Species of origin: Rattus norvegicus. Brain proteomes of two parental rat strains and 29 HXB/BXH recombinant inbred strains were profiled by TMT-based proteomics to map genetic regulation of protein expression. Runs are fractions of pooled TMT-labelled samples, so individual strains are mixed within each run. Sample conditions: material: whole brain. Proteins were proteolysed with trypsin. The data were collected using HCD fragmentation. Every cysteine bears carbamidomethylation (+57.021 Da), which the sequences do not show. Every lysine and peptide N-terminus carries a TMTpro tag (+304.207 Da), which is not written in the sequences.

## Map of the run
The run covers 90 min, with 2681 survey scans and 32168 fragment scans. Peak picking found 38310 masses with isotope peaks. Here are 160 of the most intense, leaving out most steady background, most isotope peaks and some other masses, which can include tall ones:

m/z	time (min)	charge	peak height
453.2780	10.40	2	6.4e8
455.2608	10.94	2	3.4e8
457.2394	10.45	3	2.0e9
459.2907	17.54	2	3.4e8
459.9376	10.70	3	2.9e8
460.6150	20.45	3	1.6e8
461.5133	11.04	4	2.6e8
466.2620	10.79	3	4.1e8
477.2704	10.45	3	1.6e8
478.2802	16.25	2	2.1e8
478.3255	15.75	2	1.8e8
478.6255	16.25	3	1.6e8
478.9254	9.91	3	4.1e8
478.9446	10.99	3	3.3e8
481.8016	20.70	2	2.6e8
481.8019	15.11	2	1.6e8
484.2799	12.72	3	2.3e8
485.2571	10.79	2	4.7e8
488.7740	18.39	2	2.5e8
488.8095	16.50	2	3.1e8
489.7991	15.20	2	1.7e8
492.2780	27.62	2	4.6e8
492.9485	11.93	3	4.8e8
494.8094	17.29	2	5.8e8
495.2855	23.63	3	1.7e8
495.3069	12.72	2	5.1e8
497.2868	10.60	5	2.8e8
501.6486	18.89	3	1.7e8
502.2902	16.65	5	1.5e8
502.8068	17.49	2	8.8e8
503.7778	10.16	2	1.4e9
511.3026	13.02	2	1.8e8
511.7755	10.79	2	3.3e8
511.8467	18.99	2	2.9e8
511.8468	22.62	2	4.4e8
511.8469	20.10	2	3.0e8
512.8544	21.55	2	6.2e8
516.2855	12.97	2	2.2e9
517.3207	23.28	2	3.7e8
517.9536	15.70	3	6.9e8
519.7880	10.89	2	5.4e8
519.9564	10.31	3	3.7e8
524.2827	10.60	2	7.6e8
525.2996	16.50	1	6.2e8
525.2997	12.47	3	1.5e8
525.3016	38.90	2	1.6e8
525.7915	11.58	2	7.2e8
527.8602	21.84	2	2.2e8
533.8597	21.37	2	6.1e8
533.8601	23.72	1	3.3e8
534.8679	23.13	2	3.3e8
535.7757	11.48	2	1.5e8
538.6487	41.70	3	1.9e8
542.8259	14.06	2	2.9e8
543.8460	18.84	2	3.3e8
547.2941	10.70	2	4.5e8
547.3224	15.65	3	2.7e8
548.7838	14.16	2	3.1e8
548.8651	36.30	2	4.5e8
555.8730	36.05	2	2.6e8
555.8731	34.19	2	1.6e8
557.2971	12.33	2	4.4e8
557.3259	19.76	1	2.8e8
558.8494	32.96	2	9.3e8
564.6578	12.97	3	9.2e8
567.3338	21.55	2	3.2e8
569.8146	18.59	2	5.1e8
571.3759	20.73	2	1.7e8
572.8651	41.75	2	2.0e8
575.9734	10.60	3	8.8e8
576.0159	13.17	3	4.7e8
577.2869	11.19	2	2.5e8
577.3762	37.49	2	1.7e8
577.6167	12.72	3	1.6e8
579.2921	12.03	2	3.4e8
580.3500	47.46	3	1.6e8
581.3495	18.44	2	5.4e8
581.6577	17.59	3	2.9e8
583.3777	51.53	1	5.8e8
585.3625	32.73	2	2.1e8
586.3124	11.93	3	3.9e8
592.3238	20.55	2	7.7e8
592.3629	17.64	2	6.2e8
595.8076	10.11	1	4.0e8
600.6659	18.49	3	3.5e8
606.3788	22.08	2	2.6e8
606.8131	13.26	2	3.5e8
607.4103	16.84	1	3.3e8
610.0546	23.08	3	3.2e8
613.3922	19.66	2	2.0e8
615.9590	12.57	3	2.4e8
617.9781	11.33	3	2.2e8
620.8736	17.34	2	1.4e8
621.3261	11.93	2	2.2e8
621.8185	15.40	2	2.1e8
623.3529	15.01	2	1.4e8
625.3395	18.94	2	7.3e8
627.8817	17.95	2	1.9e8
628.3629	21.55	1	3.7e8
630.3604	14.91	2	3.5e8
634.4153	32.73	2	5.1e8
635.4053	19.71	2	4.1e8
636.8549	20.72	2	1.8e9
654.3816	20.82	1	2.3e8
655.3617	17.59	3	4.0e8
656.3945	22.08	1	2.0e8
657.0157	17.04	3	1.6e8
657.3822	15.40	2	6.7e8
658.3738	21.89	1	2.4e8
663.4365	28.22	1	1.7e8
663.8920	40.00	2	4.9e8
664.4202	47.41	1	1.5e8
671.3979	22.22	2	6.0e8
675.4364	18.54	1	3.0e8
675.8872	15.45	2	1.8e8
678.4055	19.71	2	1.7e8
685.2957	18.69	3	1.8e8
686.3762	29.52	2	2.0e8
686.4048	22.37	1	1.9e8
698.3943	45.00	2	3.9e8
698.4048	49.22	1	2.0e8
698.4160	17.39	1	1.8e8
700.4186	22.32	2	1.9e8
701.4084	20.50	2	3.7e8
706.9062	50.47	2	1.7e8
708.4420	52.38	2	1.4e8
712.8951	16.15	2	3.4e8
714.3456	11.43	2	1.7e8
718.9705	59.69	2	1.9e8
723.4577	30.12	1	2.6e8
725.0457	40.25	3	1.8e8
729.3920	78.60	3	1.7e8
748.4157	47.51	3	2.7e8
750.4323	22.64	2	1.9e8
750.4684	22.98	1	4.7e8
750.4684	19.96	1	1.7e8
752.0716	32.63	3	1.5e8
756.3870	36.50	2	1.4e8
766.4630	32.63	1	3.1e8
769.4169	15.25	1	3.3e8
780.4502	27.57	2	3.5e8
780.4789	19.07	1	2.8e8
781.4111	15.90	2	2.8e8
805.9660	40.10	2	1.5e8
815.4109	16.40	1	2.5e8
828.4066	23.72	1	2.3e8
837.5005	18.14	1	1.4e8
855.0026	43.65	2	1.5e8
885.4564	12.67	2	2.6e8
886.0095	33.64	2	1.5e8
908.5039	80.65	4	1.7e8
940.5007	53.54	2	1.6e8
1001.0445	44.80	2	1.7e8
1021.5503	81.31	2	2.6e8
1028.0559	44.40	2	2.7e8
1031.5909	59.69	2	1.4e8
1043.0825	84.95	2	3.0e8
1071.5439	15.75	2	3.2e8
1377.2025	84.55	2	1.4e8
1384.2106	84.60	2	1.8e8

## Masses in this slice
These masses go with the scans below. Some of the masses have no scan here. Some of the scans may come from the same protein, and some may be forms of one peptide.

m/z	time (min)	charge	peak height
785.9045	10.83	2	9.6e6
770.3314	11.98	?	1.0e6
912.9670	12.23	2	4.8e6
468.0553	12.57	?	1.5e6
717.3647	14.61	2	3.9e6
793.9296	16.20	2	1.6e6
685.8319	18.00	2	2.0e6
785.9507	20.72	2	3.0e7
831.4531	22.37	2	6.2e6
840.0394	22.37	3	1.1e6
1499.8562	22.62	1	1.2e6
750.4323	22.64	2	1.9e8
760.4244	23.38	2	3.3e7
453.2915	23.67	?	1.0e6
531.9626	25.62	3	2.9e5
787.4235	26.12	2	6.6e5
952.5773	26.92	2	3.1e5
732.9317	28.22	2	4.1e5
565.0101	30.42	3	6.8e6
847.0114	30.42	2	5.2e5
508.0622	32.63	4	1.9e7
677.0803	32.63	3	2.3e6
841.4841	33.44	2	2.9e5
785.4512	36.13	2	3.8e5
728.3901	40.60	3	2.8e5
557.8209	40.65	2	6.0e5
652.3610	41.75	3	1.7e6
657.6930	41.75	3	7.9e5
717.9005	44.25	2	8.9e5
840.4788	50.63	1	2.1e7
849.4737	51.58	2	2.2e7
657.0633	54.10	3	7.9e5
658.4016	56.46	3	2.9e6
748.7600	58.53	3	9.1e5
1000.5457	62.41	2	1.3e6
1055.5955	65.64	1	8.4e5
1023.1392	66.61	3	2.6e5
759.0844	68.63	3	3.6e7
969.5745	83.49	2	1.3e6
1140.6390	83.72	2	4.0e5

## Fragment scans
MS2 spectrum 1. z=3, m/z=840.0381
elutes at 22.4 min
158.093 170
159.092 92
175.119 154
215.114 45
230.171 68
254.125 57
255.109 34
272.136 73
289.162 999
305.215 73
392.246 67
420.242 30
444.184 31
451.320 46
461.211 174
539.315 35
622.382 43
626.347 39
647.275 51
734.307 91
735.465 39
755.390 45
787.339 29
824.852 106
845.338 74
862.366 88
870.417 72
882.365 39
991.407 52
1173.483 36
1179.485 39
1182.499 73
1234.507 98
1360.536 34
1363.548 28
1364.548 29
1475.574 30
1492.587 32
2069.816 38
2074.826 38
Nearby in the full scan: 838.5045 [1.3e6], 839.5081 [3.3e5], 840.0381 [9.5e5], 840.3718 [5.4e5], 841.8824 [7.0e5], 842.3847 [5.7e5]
Matched peaks:
  289.162 y3
  461.211 y5
  158.093 y1-17
  175.119 y1
  824.852 y15(2+)
  1234.507 y12
  159.092 imm. W
  734.307 y8
  862.366 y9
  845.338 y9-17
  272.136 y3-17
  305.215 intact tag
  870.417 b5
  392.246 b1
  991.407 y10
  647.275 y7
  215.114 y2-17
  755.390 b4
  882.365 y16(2+)
  626.347 b3
  539.315 b2
  1492.587 y14
  444.184 y5-17
  1475.574 y14-17
  1364.548 y13 M+1
  1363.548 y13
What it could be:
  SFSEDREEGWEQSGEGDGGR: high, 99%
Source protein: non-specific serine/threonine protein kinase (Mast3, A0A8I6A5R8)

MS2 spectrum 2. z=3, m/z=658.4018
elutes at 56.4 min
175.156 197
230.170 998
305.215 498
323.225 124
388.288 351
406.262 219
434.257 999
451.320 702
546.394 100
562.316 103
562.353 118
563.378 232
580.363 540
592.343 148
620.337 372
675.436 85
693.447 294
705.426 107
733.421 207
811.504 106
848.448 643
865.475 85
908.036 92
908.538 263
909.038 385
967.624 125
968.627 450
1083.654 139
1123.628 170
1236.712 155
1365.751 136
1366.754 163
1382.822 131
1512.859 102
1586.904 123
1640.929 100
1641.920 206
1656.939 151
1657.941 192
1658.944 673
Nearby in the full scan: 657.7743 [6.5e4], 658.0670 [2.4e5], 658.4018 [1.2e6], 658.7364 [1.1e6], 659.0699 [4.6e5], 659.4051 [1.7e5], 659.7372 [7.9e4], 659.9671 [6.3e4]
Matched peaks:
  434.257 b1
  451.320 y1
  848.448 b4
  580.363 y2
  305.215 intact tag
  620.337 b2
  693.447 y3
  563.378 y4(2+)
  406.262 a1
  733.421 b3
  592.343 a2
  562.353 y2-18
  705.426 a3
  546.394 int. KI
  675.436 y3-18
What it could be:
  EWLDKIEK: high, 99%
Source protein: Spectrin beta chain (Sptbn1, A6JQC5)

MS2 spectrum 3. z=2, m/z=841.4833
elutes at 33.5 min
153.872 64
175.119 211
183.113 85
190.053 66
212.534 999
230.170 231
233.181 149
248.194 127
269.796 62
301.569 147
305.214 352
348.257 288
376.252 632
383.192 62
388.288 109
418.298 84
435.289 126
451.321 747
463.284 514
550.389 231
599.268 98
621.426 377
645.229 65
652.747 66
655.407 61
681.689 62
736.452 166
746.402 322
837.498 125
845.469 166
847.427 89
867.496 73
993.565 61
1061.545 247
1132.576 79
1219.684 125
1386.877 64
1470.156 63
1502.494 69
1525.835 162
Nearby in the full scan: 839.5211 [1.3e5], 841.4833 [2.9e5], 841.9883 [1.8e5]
Matched peaks:
  451.321 y1
  376.252 b1
  463.284 b2
  621.426 y3
  305.214 intact tag
  746.402 b5
  348.257 a1
  1061.545 b8
  550.389 y2
  736.452 y4
  845.469 b6
  435.289 a2
  837.498 y5
  1219.684 y9
  599.268 int. PGEVTD
  1132.576 b9
  383.192 int. PGEV
What it could be:
  ASPGEVTDAVK: high, 99%
Source protein: 1,5-anhydro-D-fructose reductase (Akr1e2, Q5U1Y4)

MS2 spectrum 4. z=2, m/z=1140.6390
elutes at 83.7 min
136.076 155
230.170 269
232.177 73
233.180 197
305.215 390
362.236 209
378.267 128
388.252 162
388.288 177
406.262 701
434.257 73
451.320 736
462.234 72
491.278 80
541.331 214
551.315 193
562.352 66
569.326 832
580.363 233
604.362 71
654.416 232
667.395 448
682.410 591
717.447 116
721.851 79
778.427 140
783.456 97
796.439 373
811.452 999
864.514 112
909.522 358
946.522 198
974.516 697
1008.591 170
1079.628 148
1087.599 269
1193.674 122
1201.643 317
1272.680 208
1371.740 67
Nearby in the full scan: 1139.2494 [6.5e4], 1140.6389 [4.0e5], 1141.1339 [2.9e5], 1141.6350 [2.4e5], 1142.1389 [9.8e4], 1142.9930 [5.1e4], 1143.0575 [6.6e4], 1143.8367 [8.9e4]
Matched peaks:
  811.452 b4
  569.326 b2
  451.320 y1
  406.262 b1
  974.516 b5
  682.410 b3
  667.395 y3
  305.215 intact tag
  796.439 y4
  909.522 y5
  1201.643 b7
  1087.599 b6
  580.363 y2
  654.416 a3
  541.331 a2
  1272.680 b8
  946.522 a5
  551.315 b2-18
  1008.591 y6
  136.076 imm. Y
  1079.628 y7
  778.427 y4-18
  378.267 a1
  1193.674 y8
  783.456 a4
  462.234 int. YLNA
  1371.740 b9
  562.352 y2-18
What it could be:
  TYIEYLNAVIESEK: high, 99%
Source protein: Agrin (Agrn, A0ABK0LCI1)

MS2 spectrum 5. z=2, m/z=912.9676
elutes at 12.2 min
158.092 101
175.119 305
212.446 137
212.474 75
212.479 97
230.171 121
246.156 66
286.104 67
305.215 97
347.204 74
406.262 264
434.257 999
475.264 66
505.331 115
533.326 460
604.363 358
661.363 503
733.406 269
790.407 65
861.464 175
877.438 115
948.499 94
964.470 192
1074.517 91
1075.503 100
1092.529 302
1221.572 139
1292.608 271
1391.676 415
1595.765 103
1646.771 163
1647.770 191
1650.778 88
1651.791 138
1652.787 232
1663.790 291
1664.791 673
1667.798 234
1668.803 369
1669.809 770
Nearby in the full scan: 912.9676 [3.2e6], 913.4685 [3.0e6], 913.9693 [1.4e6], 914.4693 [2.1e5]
Matched peaks:
  434.257 b1
  661.363 y6
  533.326 b2
  1391.676 y13
  604.363 b3
  175.119 y1
  1092.529 y10
  1292.608 y12
  733.406 b4
  406.262 a1
  964.470 y9
  861.464 b5
  1221.572 y11
  505.331 a2
  877.438 y8
  158.092 y1-17
  1075.503 y10-17
  305.215 intact tag
  948.499 b6
  1074.517 y10-18
  347.204 y3
  475.264 y4
  246.156 y2
  790.407 y7
What it could be:
  EVAEQSSESVQTAR: high, 99%
Source protein: Epsin 2 (Epn2, F1LQ45)

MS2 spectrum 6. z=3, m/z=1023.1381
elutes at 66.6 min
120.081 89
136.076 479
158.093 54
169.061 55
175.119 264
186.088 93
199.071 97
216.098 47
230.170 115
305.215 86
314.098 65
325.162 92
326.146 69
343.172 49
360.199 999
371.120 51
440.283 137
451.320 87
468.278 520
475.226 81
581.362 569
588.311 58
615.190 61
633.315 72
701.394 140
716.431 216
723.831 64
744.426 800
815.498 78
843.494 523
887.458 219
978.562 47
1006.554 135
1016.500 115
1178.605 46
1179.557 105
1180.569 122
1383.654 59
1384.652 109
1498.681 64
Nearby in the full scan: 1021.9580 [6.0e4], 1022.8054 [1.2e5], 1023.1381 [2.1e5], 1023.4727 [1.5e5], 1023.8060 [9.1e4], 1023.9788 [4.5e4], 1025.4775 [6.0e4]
Matched peaks:
  360.199 y3
  744.426 b3
  581.362 b2
  843.494 b4
  468.278 b1
  136.076 imm. Y
  175.119 y1
  887.458 y8
  716.431 a3
  701.394 y6
  440.283 a1
  1006.554 b5
  1180.569 y10 M+1
  1016.500 y9
  1179.557 y10
  186.088 int. GQ
  120.081 imm. F
  305.215 intact tag
  475.226 y4
  815.498 a4
  1498.681 y13
  1383.654 y12
  588.311 y5
  158.093 y1-17
  343.172 y3-17
  978.562 a5
  1178.605 b7
What it could be:
  YLYVYGDM(ox)DEDGFYEGELLDGQR: high, 99%
Source protein: RIMS binding protein 2 (Rimbp2, D4A2L1)

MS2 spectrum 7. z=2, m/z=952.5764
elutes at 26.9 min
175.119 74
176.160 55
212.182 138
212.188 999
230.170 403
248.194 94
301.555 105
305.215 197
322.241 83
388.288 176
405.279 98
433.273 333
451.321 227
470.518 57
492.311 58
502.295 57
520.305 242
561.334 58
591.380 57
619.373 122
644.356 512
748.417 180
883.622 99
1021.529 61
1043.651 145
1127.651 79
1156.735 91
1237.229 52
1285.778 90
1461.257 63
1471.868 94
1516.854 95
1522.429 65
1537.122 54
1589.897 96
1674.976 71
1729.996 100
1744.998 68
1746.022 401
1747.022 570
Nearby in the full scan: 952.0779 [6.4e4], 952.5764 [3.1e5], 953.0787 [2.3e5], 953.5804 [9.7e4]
Matched peaks:
  433.273 b1
  520.305 b2
  451.321 y1
  305.215 intact tag
  748.417 b4
  1043.651 y3
  619.373 b3
  883.622 y2
  405.279 a1
  1471.868 y7
  1156.735 y4
  1285.778 y5
  1021.529 b6
  492.311 a2
  502.295 b2-18
  591.380 a3
What it could be:
  QSVELCKK: high, 99%
Source protein: Clathrin heavy chain 1 (Cltc, P11442)

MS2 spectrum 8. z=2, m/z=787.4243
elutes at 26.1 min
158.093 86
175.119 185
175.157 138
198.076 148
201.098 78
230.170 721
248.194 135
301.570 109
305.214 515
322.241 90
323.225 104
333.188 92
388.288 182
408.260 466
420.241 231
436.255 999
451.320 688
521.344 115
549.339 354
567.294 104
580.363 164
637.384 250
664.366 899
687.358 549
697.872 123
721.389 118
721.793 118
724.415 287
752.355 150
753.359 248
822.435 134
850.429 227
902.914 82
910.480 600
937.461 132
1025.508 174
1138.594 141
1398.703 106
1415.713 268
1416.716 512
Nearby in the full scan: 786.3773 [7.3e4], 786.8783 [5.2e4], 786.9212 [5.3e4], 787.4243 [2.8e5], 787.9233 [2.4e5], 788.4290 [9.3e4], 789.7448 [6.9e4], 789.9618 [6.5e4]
Matched peaks:
  436.255 b1
  664.366 b3
  451.320 y1
  910.480 y6
  305.214 intact tag
  408.260 a1
  549.339 b2
  724.415 y4
  637.384 y3
  850.429 b5
  1025.508 y7
  580.363 y2
  1138.594 y8
  822.435 a5
  937.461 b6
  721.389 b4
  521.344 a2
What it could be:
  MIDGESGEK: high, 99%
Source protein: Calcium voltage-gated channel auxiliary subunit alpha2delta 1 (Cacna2d1, A0A0G2K8L7)

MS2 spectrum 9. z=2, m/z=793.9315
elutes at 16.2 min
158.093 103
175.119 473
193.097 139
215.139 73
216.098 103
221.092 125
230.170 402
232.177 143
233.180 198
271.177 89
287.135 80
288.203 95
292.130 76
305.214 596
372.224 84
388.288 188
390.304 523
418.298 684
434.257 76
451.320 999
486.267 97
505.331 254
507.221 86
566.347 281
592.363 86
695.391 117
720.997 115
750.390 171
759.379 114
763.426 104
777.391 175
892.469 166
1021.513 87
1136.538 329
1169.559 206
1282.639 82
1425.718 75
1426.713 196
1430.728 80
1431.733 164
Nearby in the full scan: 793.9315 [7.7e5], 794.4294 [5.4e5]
Matched peaks:
  451.320 y1
  418.298 b1
  305.214 intact tag
  390.304 a1
  1136.538 b8
  566.347 y2
  505.331 b2
  1169.559 y8
  892.469 b6
  695.391 y3
  763.426 b5
  1021.513 b7
  592.363 b3
What it could be:
  LSSGNEEDK: high, 99%
Source protein: Cysteine and histidine-rich domain-containing protein 1 (Chordc1, D4A4T9)

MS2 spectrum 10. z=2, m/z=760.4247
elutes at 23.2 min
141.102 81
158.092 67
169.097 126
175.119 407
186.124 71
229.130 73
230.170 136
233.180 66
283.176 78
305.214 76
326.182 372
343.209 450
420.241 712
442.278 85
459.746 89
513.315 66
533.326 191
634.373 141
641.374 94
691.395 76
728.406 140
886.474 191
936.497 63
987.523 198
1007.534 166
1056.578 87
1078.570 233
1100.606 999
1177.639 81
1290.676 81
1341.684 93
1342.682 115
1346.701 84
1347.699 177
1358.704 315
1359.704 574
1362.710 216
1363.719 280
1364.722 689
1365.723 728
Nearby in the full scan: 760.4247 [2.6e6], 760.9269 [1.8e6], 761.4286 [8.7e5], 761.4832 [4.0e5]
Matched peaks:
  175.119 y1
  1078.570 y10
  1007.534 y9
  728.406 b4
  641.374 b3
  442.278 b1
  305.214 intact tag
  158.092 y1-17
  513.315 b2
What it could be:
  HAQSFLTQAGR: low, 55%
  something else: low, 45%
Source protein: Integrin subunit alpha L (Itgal, F1LP44), if the peptide is right

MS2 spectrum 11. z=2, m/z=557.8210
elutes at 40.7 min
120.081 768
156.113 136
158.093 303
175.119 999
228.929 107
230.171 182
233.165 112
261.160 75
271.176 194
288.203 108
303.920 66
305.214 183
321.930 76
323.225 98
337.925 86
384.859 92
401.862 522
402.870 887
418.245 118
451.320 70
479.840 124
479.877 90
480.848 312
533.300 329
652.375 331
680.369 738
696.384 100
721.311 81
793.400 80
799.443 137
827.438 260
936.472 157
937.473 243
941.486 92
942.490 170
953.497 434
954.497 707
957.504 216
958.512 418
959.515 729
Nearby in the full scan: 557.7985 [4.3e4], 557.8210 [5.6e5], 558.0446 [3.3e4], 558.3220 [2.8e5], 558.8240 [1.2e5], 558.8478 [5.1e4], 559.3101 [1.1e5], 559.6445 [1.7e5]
Matched peaks:
  175.119 y1
  120.081 imm. F
  680.369 b4
  652.375 a4
  533.300 b3
  158.093 y1-17
  827.438 b5
  271.176 y2-17
  305.214 intact tag
  799.443 a5
  418.245 y3-17
  288.203 y2
  696.384 y6
What it could be:
  NGGFFLR: high, 99%
Source protein: Fibroblast growth factor 2 (Fgf2, P13109)

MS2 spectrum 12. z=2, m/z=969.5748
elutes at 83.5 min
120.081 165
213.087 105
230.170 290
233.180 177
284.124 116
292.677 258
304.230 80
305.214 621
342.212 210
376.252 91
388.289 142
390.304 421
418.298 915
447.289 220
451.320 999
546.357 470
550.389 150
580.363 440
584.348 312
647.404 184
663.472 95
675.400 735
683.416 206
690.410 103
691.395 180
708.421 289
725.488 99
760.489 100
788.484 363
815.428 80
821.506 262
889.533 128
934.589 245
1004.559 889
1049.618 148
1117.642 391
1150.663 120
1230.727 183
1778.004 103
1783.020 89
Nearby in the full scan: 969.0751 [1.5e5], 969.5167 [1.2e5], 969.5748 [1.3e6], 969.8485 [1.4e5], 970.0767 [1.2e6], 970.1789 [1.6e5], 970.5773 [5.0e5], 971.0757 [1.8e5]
Matched peaks:
  451.320 y1
  418.298 b1
  1004.559 b6
  675.400 b3
  305.214 intact tag
  546.357 b2
  580.363 y2
  390.304 a1
  1117.642 b7
  788.484 b4
  708.421 y3
  821.506 y4
  934.589 y5
  647.404 a3
  1230.727 b8
  691.395 y3-17
  1049.618 y6
  889.533 b5
  1150.663 y7
  690.410 y3-18
  760.489 a4
What it could be:
  LQELTDLLQEK: high, 99%
Source protein: E3 ubiquitin protein ligase (Rnf20, D3ZYQ9)

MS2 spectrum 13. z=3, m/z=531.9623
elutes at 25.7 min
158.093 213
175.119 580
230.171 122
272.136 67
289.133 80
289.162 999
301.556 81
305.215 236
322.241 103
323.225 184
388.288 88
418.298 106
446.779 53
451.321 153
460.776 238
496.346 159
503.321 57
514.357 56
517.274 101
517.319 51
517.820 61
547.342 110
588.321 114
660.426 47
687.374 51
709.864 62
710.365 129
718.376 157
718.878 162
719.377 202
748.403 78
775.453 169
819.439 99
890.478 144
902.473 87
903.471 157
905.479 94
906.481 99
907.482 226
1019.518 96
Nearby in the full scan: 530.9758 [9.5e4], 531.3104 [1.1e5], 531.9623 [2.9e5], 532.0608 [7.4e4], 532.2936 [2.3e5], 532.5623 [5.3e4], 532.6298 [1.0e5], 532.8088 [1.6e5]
Matched peaks:
  175.119 y1
  305.215 intact tag
  158.093 y1-17
  890.478 y8
  588.321 b8(2+)
  819.439 y7
  1019.518 y9
  289.133 y2-17
  748.403 y6
  687.374 b3-17
What it could be:
  NREAASELLMR: high, 99%
Source protein: Spectrin beta chain (Sptbn1, A6JQC5)

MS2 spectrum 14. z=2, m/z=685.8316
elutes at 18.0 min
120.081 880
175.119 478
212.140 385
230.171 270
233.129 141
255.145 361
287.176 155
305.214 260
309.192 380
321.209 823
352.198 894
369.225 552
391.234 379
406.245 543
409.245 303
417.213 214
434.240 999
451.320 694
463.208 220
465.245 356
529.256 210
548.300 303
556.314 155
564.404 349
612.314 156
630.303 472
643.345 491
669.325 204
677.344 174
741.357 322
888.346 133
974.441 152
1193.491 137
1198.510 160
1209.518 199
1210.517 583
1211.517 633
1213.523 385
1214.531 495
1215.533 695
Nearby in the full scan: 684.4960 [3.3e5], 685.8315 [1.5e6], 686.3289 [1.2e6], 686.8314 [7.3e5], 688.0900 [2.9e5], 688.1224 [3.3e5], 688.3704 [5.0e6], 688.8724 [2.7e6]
Matched peaks:
  352.198 y3-17
  120.081 imm. F
  369.225 y3
  175.119 y1
  630.303 y5
  255.145 y2-17
  465.245 b1
  741.357 b3
  305.214 intact tag
  529.256 y4
  612.314 b2
What it could be:
  CFETCPPR: high, 99%
Source protein: E3 ubiquitin-protein ligase (Hectd1, D3ZLS5)

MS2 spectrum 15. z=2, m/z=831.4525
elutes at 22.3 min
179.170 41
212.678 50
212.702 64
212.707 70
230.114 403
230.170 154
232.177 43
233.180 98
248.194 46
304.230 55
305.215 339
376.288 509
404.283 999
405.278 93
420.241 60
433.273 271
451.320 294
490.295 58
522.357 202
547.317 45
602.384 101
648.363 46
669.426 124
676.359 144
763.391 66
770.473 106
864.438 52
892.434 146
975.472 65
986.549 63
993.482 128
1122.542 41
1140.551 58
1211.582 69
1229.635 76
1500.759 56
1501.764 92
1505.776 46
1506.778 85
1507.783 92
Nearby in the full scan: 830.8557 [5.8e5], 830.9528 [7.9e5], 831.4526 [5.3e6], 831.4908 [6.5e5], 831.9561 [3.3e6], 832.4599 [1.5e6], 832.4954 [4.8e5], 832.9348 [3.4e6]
Matched peaks:
  305.215 intact tag
  451.320 y1
  433.273 b1
  522.357 y2
  892.434 b6
  676.359 b4
  993.482 b7
  669.426 y3
  770.473 y4
  405.278 a1
  1229.635 y9
  1211.582 b9
  763.391 b5
  975.472 b7-18
  986.549 y6
  490.295 b2
  1140.551 b8
  864.438 a6
  648.363 a4
  547.317 b3
  1122.542 b8-18
What it could be:
  QGGESETFAK: high, 99%
Source protein: Mothers against decapentaplegic homolog 4 (Smad4, O70437)

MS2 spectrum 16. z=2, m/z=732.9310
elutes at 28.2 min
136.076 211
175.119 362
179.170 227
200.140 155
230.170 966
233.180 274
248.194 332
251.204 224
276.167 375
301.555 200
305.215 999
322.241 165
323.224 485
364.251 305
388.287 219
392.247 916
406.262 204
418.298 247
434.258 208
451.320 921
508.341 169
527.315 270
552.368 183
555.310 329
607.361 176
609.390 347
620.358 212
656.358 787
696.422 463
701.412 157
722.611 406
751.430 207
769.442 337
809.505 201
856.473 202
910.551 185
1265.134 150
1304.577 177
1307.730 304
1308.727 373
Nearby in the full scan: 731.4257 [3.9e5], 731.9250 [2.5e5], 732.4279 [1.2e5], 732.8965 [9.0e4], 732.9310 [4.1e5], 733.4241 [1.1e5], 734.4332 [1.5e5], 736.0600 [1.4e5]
Matched peaks:
  305.215 intact tag
  451.320 y1
  392.247 b1
  656.358 b3
  696.422 y4
  609.390 y3
  769.442 b4
  555.310 b2
  364.251 a1
  527.315 a2
  136.076 imm. Y
  751.430 b4-18
  856.473 b5
  809.505 y5
  910.551 y6
  552.368 y2
What it could be:
  SYTLSGTK: high, 99%
Source protein: Glutaryl-CoA dehydrogenase, mitochondrial (Gcdh, A6IY64)

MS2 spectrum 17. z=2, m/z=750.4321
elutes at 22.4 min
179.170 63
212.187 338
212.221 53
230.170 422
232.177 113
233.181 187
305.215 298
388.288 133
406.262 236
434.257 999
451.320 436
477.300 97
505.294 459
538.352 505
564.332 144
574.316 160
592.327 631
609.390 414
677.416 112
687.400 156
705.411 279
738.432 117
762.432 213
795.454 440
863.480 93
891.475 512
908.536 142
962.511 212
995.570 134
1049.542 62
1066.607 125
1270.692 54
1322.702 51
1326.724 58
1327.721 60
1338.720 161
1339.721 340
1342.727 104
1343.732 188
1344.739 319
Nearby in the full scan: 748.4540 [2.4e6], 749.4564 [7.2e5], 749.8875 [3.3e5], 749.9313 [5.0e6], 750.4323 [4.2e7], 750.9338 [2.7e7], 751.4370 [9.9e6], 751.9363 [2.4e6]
Matched peaks:
  434.257 b1
  592.327 b3
  891.475 b6
  538.352 y2
  505.294 b2
  795.454 y5
  451.320 y1
  609.390 y3
  305.215 intact tag
  705.411 b4
  406.262 a1
  762.432 b5
  962.511 b7
  574.316 b3-18
  687.400 b4-18
  564.332 a3
  908.536 y6
  995.570 y7
  1066.607 y8
  738.432 y4
  677.416 a4
  477.300 a2
  863.480 a6
  1049.542 b8
What it could be:
  EASLGEASK: high, 99%
Source protein: Spectrin beta chain (Sptbn1, A6JQC5)

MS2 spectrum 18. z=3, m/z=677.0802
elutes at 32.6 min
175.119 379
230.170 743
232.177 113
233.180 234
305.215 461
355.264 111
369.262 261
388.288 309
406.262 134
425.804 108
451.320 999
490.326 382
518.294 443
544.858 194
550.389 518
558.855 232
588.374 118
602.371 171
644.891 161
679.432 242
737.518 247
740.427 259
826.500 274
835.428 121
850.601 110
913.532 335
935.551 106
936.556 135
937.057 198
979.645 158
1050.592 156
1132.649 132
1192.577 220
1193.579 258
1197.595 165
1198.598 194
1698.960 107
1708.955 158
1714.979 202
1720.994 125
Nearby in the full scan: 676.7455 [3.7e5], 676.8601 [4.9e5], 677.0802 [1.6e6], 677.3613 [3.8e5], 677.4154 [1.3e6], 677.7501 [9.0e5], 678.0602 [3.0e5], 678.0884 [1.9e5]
Matched peaks:
  451.320 y1
  550.389 y2
  305.215 intact tag
  490.326 b3(2+)
  913.532 y5
  826.500 y4
  369.262 b1(2+)
  740.427 b7(2+)
  737.518 b1
  679.432 y3
  558.855 b4(2+)
  602.371 b5(2+)
  979.645 b3
  1050.592 y6
  850.601 b2
  425.804 b2(2+)
What it could be:
  KIEHSFEVK: high, 99%
Source protein: Alpha-1-macroglobulin (A1m, Q63041)

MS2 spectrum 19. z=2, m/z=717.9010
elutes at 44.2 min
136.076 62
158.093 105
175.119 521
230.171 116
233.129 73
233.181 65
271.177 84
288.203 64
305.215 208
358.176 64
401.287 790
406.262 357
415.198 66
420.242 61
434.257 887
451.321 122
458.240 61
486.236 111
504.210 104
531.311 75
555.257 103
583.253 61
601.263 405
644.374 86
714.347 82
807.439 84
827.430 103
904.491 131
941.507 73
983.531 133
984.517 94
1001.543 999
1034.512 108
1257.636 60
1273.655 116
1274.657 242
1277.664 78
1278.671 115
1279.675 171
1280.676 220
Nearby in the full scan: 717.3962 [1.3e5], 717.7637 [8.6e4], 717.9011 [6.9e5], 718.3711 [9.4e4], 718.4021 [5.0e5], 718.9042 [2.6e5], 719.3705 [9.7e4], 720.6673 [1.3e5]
Matched peaks:
  1001.543 y9
  434.257 b1
  401.287 y3
  175.119 y1
  601.263 int. PPYGAD
  406.262 a1
  305.215 intact tag
  983.531 y9-18
  904.491 y8
  486.236 int. PPYGA
  1034.512 b7
  158.093 y1-17
  504.210 int. PYGAD
  984.517 y9-17
  644.374 y6
  271.177 y2-17
  807.439 y7
  531.311 b2
  415.198 int. PPYG
  358.176 int. PPY
  288.203 y2
  136.076 imm. Y
What it could be:
  EPPYGADILR: high, 99%
Source protein: Isoleucine--tRNA ligase, mitochondrial (Iars2, A0A0G2K261)

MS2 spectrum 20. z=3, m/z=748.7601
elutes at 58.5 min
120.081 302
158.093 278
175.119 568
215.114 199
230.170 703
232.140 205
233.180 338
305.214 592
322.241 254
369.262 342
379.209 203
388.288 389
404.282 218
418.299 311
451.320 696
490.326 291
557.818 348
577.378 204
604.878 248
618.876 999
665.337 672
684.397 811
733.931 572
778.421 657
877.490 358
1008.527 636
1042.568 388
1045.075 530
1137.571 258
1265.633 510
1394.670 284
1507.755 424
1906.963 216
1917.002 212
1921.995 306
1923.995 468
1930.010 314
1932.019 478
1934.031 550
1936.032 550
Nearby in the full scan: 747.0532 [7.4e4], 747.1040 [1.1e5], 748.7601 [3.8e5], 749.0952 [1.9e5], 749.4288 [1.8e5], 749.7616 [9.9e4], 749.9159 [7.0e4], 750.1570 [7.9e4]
Matched peaks:
  618.876 b5(2+)
  684.397 b6(2+)
  665.337 y6
  778.421 y7
  1008.527 y9
  305.214 intact tag
  733.931 b7(2+)
  175.119 y1
  1265.633 y11
  1507.755 y13
  877.490 y8
  369.262 b1(2+)
  120.081 imm. F
  490.326 b3(2+)
  1394.670 y12
  158.093 y1-17
  1137.571 y10
  232.140 y2
  379.209 y3
  215.114 y2-17
What it could be:
  KLEQEMVLSQAFGR: high, 99%
Source protein: Diacylglycerol lipase-alpha (Dagla, Q5YLM1)

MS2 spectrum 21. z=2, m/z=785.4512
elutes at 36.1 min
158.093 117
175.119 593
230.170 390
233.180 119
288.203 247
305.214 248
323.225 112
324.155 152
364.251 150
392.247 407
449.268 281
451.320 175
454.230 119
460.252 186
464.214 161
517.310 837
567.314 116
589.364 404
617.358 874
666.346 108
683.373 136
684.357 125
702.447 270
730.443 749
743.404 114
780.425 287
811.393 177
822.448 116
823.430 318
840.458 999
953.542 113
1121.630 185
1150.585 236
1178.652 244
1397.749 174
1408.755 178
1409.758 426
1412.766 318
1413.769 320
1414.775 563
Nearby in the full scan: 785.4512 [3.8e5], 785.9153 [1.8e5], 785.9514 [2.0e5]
Matched peaks:
  840.458 y8
  617.358 b4
  517.310 y5
  730.443 b5
  175.119 y1
  392.247 b1
  589.364 a4
  823.430 y8-17
  449.268 b2
  702.447 a5
  305.214 intact tag
  1178.652 y12
  1121.630 y11
  324.155 int. PPE
  364.251 a1
  158.093 y1-17
  822.448 y8-18
  743.404 y7
  953.542 y9
What it could be:
  SGPALPPEGTLAR: high, 99%
Source protein: Catenin delta 2 (Ctnnd2, F1M787)

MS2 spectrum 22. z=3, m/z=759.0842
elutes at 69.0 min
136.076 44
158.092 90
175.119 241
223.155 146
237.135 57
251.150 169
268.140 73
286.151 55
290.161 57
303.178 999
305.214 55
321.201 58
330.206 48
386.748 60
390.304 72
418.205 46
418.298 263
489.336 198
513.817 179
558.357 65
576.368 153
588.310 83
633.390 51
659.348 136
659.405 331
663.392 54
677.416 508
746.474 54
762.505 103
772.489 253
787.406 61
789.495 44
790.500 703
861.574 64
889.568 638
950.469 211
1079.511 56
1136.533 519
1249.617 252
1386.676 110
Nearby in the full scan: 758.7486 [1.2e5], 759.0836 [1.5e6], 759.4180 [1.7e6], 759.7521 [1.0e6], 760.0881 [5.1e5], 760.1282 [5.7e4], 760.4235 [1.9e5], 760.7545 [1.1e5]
Matched peaks:
  303.178 y3
  790.500 b5
  889.568 b6
  1136.533 y11
  677.416 b4
  659.405 b4-18
  418.298 b1
  772.489 b5-18
  1249.617 y12
  175.119 y1
  950.469 y9
  489.336 b2
  513.817 b7(2+)
  251.150 int. HL
  576.368 b3
  223.155 int. HL-28
  659.348 y7
  1386.676 y13
  762.505 a5
  158.092 y1-17
  588.310 y6
  390.304 a1
  558.357 b3-18
  861.574 a6
  787.406 y8
  237.135 int. VH
  1079.511 y10
  305.214 intact tag
  286.151 y3-17
  663.392 b10(2+)
  418.205 y4
  136.076 imm. Y
What it could be:
  LASTLVHLGEYQAAVDGAR: high, 99%
Source protein: Clathrin heavy chain 1 (Cltc, P11442)

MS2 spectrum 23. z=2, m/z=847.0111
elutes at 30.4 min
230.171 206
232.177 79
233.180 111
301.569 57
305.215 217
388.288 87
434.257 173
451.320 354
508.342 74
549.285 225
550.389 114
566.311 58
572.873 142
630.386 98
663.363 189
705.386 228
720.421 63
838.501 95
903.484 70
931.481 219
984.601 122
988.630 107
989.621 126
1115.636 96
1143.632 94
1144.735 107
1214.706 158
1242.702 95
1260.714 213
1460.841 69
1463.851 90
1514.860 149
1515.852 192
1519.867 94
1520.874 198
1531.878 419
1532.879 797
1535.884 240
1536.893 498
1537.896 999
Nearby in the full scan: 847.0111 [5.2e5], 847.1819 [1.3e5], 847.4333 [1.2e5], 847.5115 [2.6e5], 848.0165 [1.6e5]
Matched peaks:
  451.320 y1
  705.386 b3
  549.285 b2
  931.481 b5
  305.215 intact tag
  434.257 b1
  1214.706 a8
  572.873 y7(2+)
  550.389 y2
  988.630 y6
  1144.735 y7
  630.386 y8(2+)
  1115.636 a7
  1242.702 b8
  838.501 precursor-17(2+)
  1143.632 b7
  903.484 a5
What it could be:
  EDRPELVVK: high, 99%
Source protein: Protein SCAI (Scai, A0A8I6GB80)

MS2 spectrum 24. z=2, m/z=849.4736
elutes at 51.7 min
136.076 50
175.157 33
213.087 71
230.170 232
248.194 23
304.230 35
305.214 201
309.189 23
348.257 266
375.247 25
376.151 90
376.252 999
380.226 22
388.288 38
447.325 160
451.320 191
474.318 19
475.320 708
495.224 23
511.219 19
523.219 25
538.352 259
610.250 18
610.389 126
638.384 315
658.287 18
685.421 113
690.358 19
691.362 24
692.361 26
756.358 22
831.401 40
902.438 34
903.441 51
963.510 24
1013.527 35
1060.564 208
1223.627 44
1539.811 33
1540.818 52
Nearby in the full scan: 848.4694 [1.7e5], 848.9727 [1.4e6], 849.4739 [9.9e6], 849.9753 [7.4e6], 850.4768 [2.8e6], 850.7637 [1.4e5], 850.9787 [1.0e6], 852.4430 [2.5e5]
Matched peaks:
  376.252 b1
  475.320 b2
  638.384 b3
  348.257 a1
  538.352 y2
  1060.564 y6
  305.214 intact tag
  451.320 y1
  447.325 a2
  610.389 a3
  685.421 y3
  376.151 int. YPD
  213.087 int. PD
  136.076 imm. Y
  1223.627 y7
  1013.527 b6
  523.219 int. PDYF
  963.510 y5
  610.250 int. PDYFS
What it could be:
  AVYPDYFSK: high, 99%
Source protein: NADH dehydrogenase [ubiquinone] 1 beta subcomplex subunit 9 (Ndufb9, B5DER0)

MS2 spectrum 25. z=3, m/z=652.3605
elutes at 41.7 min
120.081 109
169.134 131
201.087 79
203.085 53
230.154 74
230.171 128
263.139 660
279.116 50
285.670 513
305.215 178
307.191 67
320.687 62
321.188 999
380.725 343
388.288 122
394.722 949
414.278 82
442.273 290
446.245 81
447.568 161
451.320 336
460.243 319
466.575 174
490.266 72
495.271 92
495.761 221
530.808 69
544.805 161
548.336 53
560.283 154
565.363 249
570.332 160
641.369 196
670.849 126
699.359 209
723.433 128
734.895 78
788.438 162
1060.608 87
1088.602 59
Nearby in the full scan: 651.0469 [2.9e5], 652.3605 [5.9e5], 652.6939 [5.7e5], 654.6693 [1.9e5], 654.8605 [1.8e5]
Matched peaks:
  321.188 b3(2+)
  394.722 b4(2+)
  285.670 b2(2+)
  451.320 y1
  460.243 b5(2+)
  442.273 b1
  565.363 y2
  495.761 b6(2+)
  641.369 b3
  305.215 intact tag
  788.438 b4
  570.332 b2
  560.283 b7(2+)
  723.433 y4
  120.081 imm. F
  414.278 a1
  201.087 int. AE
  203.085 int. MA
  548.336 y2-17
  279.116 int. FM
What it could be:
  HQAFMAELASNK: high, 99%
Source protein: Spectrin beta chain (Sptbn1, A6JQC5)

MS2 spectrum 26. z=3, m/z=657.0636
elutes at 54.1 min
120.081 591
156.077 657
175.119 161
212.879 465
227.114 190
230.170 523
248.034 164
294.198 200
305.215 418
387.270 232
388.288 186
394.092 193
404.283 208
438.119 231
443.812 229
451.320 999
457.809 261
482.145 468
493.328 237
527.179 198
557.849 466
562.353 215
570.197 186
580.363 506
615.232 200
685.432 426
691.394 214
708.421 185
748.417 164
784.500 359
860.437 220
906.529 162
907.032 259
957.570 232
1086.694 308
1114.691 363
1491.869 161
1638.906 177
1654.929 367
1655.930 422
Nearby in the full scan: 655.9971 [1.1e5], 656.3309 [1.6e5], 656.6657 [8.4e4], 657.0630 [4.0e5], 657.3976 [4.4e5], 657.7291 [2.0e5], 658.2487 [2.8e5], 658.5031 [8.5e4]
Matched peaks:
  451.320 y1
  120.081 imm. F
  580.363 y2
  557.849 b7(2+)
  685.432 b3-17
  305.215 intact tag
  1114.691 b7
  784.500 b4-17
  1086.694 a7
  457.809 b5(2+)
  493.328 b6(2+)
  562.353 y2-18
  691.394 y3-17
  708.421 y3
What it could be:
  RLQVLAEFQEK: high, 99%
Source protein: Serine protease inhibitor A3N (Serpina3n, P09006)

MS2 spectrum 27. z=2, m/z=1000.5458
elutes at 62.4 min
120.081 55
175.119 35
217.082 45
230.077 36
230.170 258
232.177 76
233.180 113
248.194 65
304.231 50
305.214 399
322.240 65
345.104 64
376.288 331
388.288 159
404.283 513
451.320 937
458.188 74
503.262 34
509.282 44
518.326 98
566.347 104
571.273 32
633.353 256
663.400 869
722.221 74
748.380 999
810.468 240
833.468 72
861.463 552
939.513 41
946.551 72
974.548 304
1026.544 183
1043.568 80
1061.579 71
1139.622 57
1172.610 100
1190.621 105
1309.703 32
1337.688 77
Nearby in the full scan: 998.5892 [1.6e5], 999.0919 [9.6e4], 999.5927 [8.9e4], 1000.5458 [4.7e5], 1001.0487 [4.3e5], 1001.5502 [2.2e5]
Matched peaks:
  748.380 b4
  451.320 y1
  663.400 y3
  861.463 b5
  404.283 b1
  305.214 intact tag
  376.288 a1
  974.548 b6
  633.353 b3
  810.468 y4
  1026.544 y6
  1190.621 b8
  566.347 y2
  1172.610 b8-18
  518.326 b2
  1043.568 b7-18
  1337.688 b9
  458.188 int. NDDL
  946.551 a6
  833.468 a5
  1061.579 b7
  345.104 int. NDD
  1139.622 y7
  120.081 imm. F
  217.082 int. SE
  939.513 y5
  230.077 int. ND
  1309.703 a9
What it could be:
  VNDDLISEFPDK: high, 99%
Source protein: Disks large homolog 1 (Dlg1, Q62696)

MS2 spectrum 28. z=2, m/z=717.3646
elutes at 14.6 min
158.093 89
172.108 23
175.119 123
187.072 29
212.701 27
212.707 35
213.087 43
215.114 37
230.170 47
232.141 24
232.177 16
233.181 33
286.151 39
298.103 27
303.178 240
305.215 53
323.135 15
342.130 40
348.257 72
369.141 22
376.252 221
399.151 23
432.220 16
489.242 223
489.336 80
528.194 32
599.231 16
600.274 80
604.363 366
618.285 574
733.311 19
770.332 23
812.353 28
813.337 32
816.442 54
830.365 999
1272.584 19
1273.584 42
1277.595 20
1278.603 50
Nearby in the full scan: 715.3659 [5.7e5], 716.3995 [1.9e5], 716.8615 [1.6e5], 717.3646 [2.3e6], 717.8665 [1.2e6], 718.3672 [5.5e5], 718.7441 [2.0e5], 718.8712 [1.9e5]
Matched peaks:
  830.365 y8
  618.285 y6
  604.363 b3
  303.178 y3
  489.242 y5
  376.252 b1
  175.119 y1
  158.093 y1-17
  489.336 b2
  600.274 y6-18
  348.257 a1
  816.442 b5
  305.215 intact tag
  213.087 int. DP
  342.130 int. PDE
  286.151 y3-17
  215.114 y2-17
  813.337 y8-17
  528.194 int. PDEGE
  187.072 int. EG
  812.353 y8-18
  232.141 y2
  399.151 int. PDEG
  733.311 y7
  599.231 int. PDEGEA
  432.220 y4
What it could be:
  AIDPDEGEAGR: high, 99%
Source protein: Cadherin EGF LAG seven-pass G-type receptor 2 (Celsr2, A6HV01)

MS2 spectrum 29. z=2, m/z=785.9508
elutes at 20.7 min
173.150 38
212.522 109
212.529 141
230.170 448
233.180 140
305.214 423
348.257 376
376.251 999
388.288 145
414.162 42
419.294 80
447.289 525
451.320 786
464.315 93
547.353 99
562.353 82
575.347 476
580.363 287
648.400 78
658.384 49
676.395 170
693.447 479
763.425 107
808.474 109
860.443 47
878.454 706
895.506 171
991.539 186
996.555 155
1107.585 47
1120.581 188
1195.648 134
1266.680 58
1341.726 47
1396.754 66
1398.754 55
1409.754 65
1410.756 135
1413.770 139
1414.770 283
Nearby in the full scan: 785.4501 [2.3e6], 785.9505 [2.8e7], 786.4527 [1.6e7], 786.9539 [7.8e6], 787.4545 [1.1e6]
Matched peaks:
  376.251 b1
  451.320 y1
  878.454 b6
  447.289 b2
  693.447 y3
  575.347 b3
  305.214 intact tag
  348.257 a1
  580.363 y2
  1120.581 b8
  991.539 b7
  895.506 y5
  676.395 b4
  996.555 y6
  1195.648 y8
  808.474 y4
  763.425 b5
  547.353 a3
  562.353 y2-18
  419.294 a2
  648.400 a4
  658.384 b4-18
  1107.585 y7-17
  860.443 b6-18
What it could be:
  AAQTSDLEK: high, 99%
Source protein: Transaldolase (Taldo1, Q9EQS0)

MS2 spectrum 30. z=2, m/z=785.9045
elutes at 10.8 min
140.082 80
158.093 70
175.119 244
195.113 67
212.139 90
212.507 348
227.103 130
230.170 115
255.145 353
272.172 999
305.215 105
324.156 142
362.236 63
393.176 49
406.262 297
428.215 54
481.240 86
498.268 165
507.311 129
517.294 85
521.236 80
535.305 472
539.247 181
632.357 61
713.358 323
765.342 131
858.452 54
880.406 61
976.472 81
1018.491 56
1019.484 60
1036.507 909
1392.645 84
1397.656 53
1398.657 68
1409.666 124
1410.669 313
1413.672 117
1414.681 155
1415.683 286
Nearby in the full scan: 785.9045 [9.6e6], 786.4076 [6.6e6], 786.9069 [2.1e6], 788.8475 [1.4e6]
Matched peaks:
  272.172 y2
  1036.507 y9
  535.305 b2
  255.145 y2-17
  713.358 y6
  406.262 b1
  175.119 y1
  539.247 int. PPESQ
  498.268 y4
  324.156 int. EPP
  227.103 int. EP
  507.311 a2
  305.215 intact tag
  481.240 y4-17
  517.294 b2-18
  158.093 y1-17
  195.113 int. PP
  632.357 b3
  1019.484 y9-17
  1018.491 y9-18
  858.452 b5
What it could be:
  TEPPESQPEPR: high, 99%
Source protein: Zinc finger protein 512 (Zfp512, A0A8I6A0X6)

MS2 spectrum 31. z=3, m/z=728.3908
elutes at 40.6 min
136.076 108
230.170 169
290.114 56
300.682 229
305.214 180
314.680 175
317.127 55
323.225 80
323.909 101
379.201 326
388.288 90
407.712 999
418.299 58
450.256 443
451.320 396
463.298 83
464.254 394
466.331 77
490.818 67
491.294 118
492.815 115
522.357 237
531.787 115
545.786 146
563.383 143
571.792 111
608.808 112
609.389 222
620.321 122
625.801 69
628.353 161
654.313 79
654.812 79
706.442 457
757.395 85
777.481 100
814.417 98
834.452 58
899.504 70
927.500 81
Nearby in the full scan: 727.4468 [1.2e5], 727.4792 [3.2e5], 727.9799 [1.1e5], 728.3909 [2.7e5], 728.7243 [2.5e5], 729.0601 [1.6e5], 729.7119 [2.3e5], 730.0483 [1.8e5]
Matched peaks:
  407.712 b4(2+)
  706.442 y4
  451.320 y1
  464.254 b5(2+)
  379.201 b3(2+)
  522.357 y2
  609.389 y3
  305.214 intact tag
  314.680 b2(2+)
  628.353 b2
  545.786 b6(2+)
  620.321 y9-17(2+)
  491.294 b1
  136.076 imm. Y
  777.481 y5
  814.417 b4
  757.395 b3
  463.298 a1
  927.500 b5
  654.812 b8(2+) M+1
  654.313 b8(2+)
  899.504 a5
  625.801 b7(2+)
  317.127 int. CGV
What it could be:
  WHEGLYCGVAPSAK: high, 99%
Source protein: Oxysterol-binding protein (Osbpl6, A6HMH4)

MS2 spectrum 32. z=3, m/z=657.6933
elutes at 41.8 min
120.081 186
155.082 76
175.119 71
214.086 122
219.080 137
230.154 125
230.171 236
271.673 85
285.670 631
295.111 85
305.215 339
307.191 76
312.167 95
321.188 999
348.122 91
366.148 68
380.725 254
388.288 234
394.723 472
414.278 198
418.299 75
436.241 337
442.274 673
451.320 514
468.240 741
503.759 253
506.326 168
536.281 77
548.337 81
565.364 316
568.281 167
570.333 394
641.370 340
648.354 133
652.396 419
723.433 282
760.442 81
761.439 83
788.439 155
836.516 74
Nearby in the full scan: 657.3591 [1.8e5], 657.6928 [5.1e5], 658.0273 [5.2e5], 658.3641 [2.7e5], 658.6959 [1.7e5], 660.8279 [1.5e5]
Against scan 25, this peptide measures about 16.00 Da heavier. Recurring here: scan 25's b2(2+), b3, b3(2+), b4, b4(2+), y1, y2 and y4. Shifted by that mass, divided by the ion's charge: that scan's b5(2+) to 468.240, b6(2+) to 503.759, b7(2+) to 568.281.
Matched peaks:
  321.188 b3(2+)
  468.240 b5(2+)
  442.274 b1
  285.670 b2(2+)
  451.320 y1
  394.723 b4(2+)
  652.396 y3
  570.333 b2
  641.370 b3
  305.215 intact tag
  565.364 y2
  723.433 y4
  503.759 b6(2+)
  414.278 a1
  120.081 imm. F
  568.281 b7(2+)
  788.439 b4
  219.080 int. M(ox)A
  348.122 int. M(ox)AE
  295.111 int. FM(ox)
  548.337 y2-17
  760.442 a4
  836.516 y5
  366.148 int. AFM(ox)
What it could be:
  HQAFM(ox)AELASNK: high, 99%
Source protein: Spectrin beta chain (Sptbn1, A6JQC5)

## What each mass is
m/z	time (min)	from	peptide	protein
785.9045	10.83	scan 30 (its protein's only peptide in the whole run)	TEPPESQPEPR	Zfp512 (rests on one peptide)
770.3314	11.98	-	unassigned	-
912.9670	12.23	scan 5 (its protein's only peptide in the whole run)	EVAEQSSESVQTAR	Epn2 (rests on one peptide)
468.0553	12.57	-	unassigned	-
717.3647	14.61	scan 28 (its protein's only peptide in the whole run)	AIDPDEGEAGR	Celsr2 (rests on one peptide)
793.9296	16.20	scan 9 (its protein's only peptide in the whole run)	LSSGNEEDK	Chordc1 (rests on one peptide)
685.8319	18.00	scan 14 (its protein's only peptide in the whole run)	CFETCPPR	Hectd1 (rests on one peptide)
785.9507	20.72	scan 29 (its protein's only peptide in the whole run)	AAQTSDLEK	Taldo1 (rests on one peptide)
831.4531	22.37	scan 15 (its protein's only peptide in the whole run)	QGGESETFAK	Smad4 (rests on one peptide)
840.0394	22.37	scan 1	SFSEDREEGWEQSGEGDGGR	Mast3
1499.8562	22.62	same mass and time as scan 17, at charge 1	EASLGEASK	Sptbn1
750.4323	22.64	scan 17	EASLGEASK	Sptbn1
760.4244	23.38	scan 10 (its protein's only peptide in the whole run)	HAQSFLTQAGR (uncertain)	Itgal, if the peptide is right (rests on one peptide)
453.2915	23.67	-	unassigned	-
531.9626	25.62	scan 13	NREAASELLMR	Sptbn1
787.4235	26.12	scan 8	MIDGESGEK	Cacna2d1
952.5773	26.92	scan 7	QSVELCKK	Cltc
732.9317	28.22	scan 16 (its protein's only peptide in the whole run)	SYTLSGTK	Gcdh (rests on one peptide)
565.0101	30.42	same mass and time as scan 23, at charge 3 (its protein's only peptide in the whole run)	EDRPELVVK	Scai (rests on one peptide)
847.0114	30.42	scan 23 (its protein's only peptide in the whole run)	EDRPELVVK	Scai (rests on one peptide)
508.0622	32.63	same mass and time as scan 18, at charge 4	KIEHSFEVK	A1m
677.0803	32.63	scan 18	KIEHSFEVK	A1m
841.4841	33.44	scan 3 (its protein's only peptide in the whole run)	ASPGEVTDAVK	Akr1e2 (rests on one peptide)
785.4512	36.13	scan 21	SGPALPPEGTLAR	Ctnnd2
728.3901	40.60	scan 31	WHEGLYCGVAPSAK	Osbpl6
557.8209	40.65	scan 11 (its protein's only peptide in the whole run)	NGGFFLR	Fgf2 (rests on one peptide)
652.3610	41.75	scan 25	HQAFMAELASNK	Sptbn1
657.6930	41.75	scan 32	HQAFM(ox)AELASNK	Sptbn1
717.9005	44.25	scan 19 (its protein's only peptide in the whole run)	EPPYGADILR	Iars2 (rests on one peptide)
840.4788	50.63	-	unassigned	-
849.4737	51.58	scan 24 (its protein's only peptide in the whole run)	AVYPDYFSK	Ndufb9 (rests on one peptide)
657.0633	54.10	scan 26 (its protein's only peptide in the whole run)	RLQVLAEFQEK	Serpina3n (rests on one peptide)
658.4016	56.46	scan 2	EWLDKIEK	Sptbn1
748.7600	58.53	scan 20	KLEQEMVLSQAFGR	Dagla
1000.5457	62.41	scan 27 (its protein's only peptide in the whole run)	VNDDLISEFPDK	Dlg1 (rests on one peptide)
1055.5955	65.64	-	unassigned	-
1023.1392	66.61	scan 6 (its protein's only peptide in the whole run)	YLYVYGDM(ox)DEDGFYEGELLDGQR	Rimbp2 (rests on one peptide)
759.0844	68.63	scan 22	LASTLVHLGEYQAAVDGAR	Cltc
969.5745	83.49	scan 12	LQELTDLLQEK	Rnf20
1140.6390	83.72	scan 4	TYIEYLNAVIESEK	Agrn

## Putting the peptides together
- Scans 2, 13, 17, 25 and 32: 4 peptides of Spectrin beta chain (Sptbn1, A6JQC5). These scans cover residues 1055-1063, 1260-1270 and 1316-1335 of its 2363 residues.
- Scans 7 and 22: 2 peptides of Clathrin heavy chain 1 (Cltc, P11442). These scans cover residues 1227-1245 and 1523-1530 of its 1675 residues.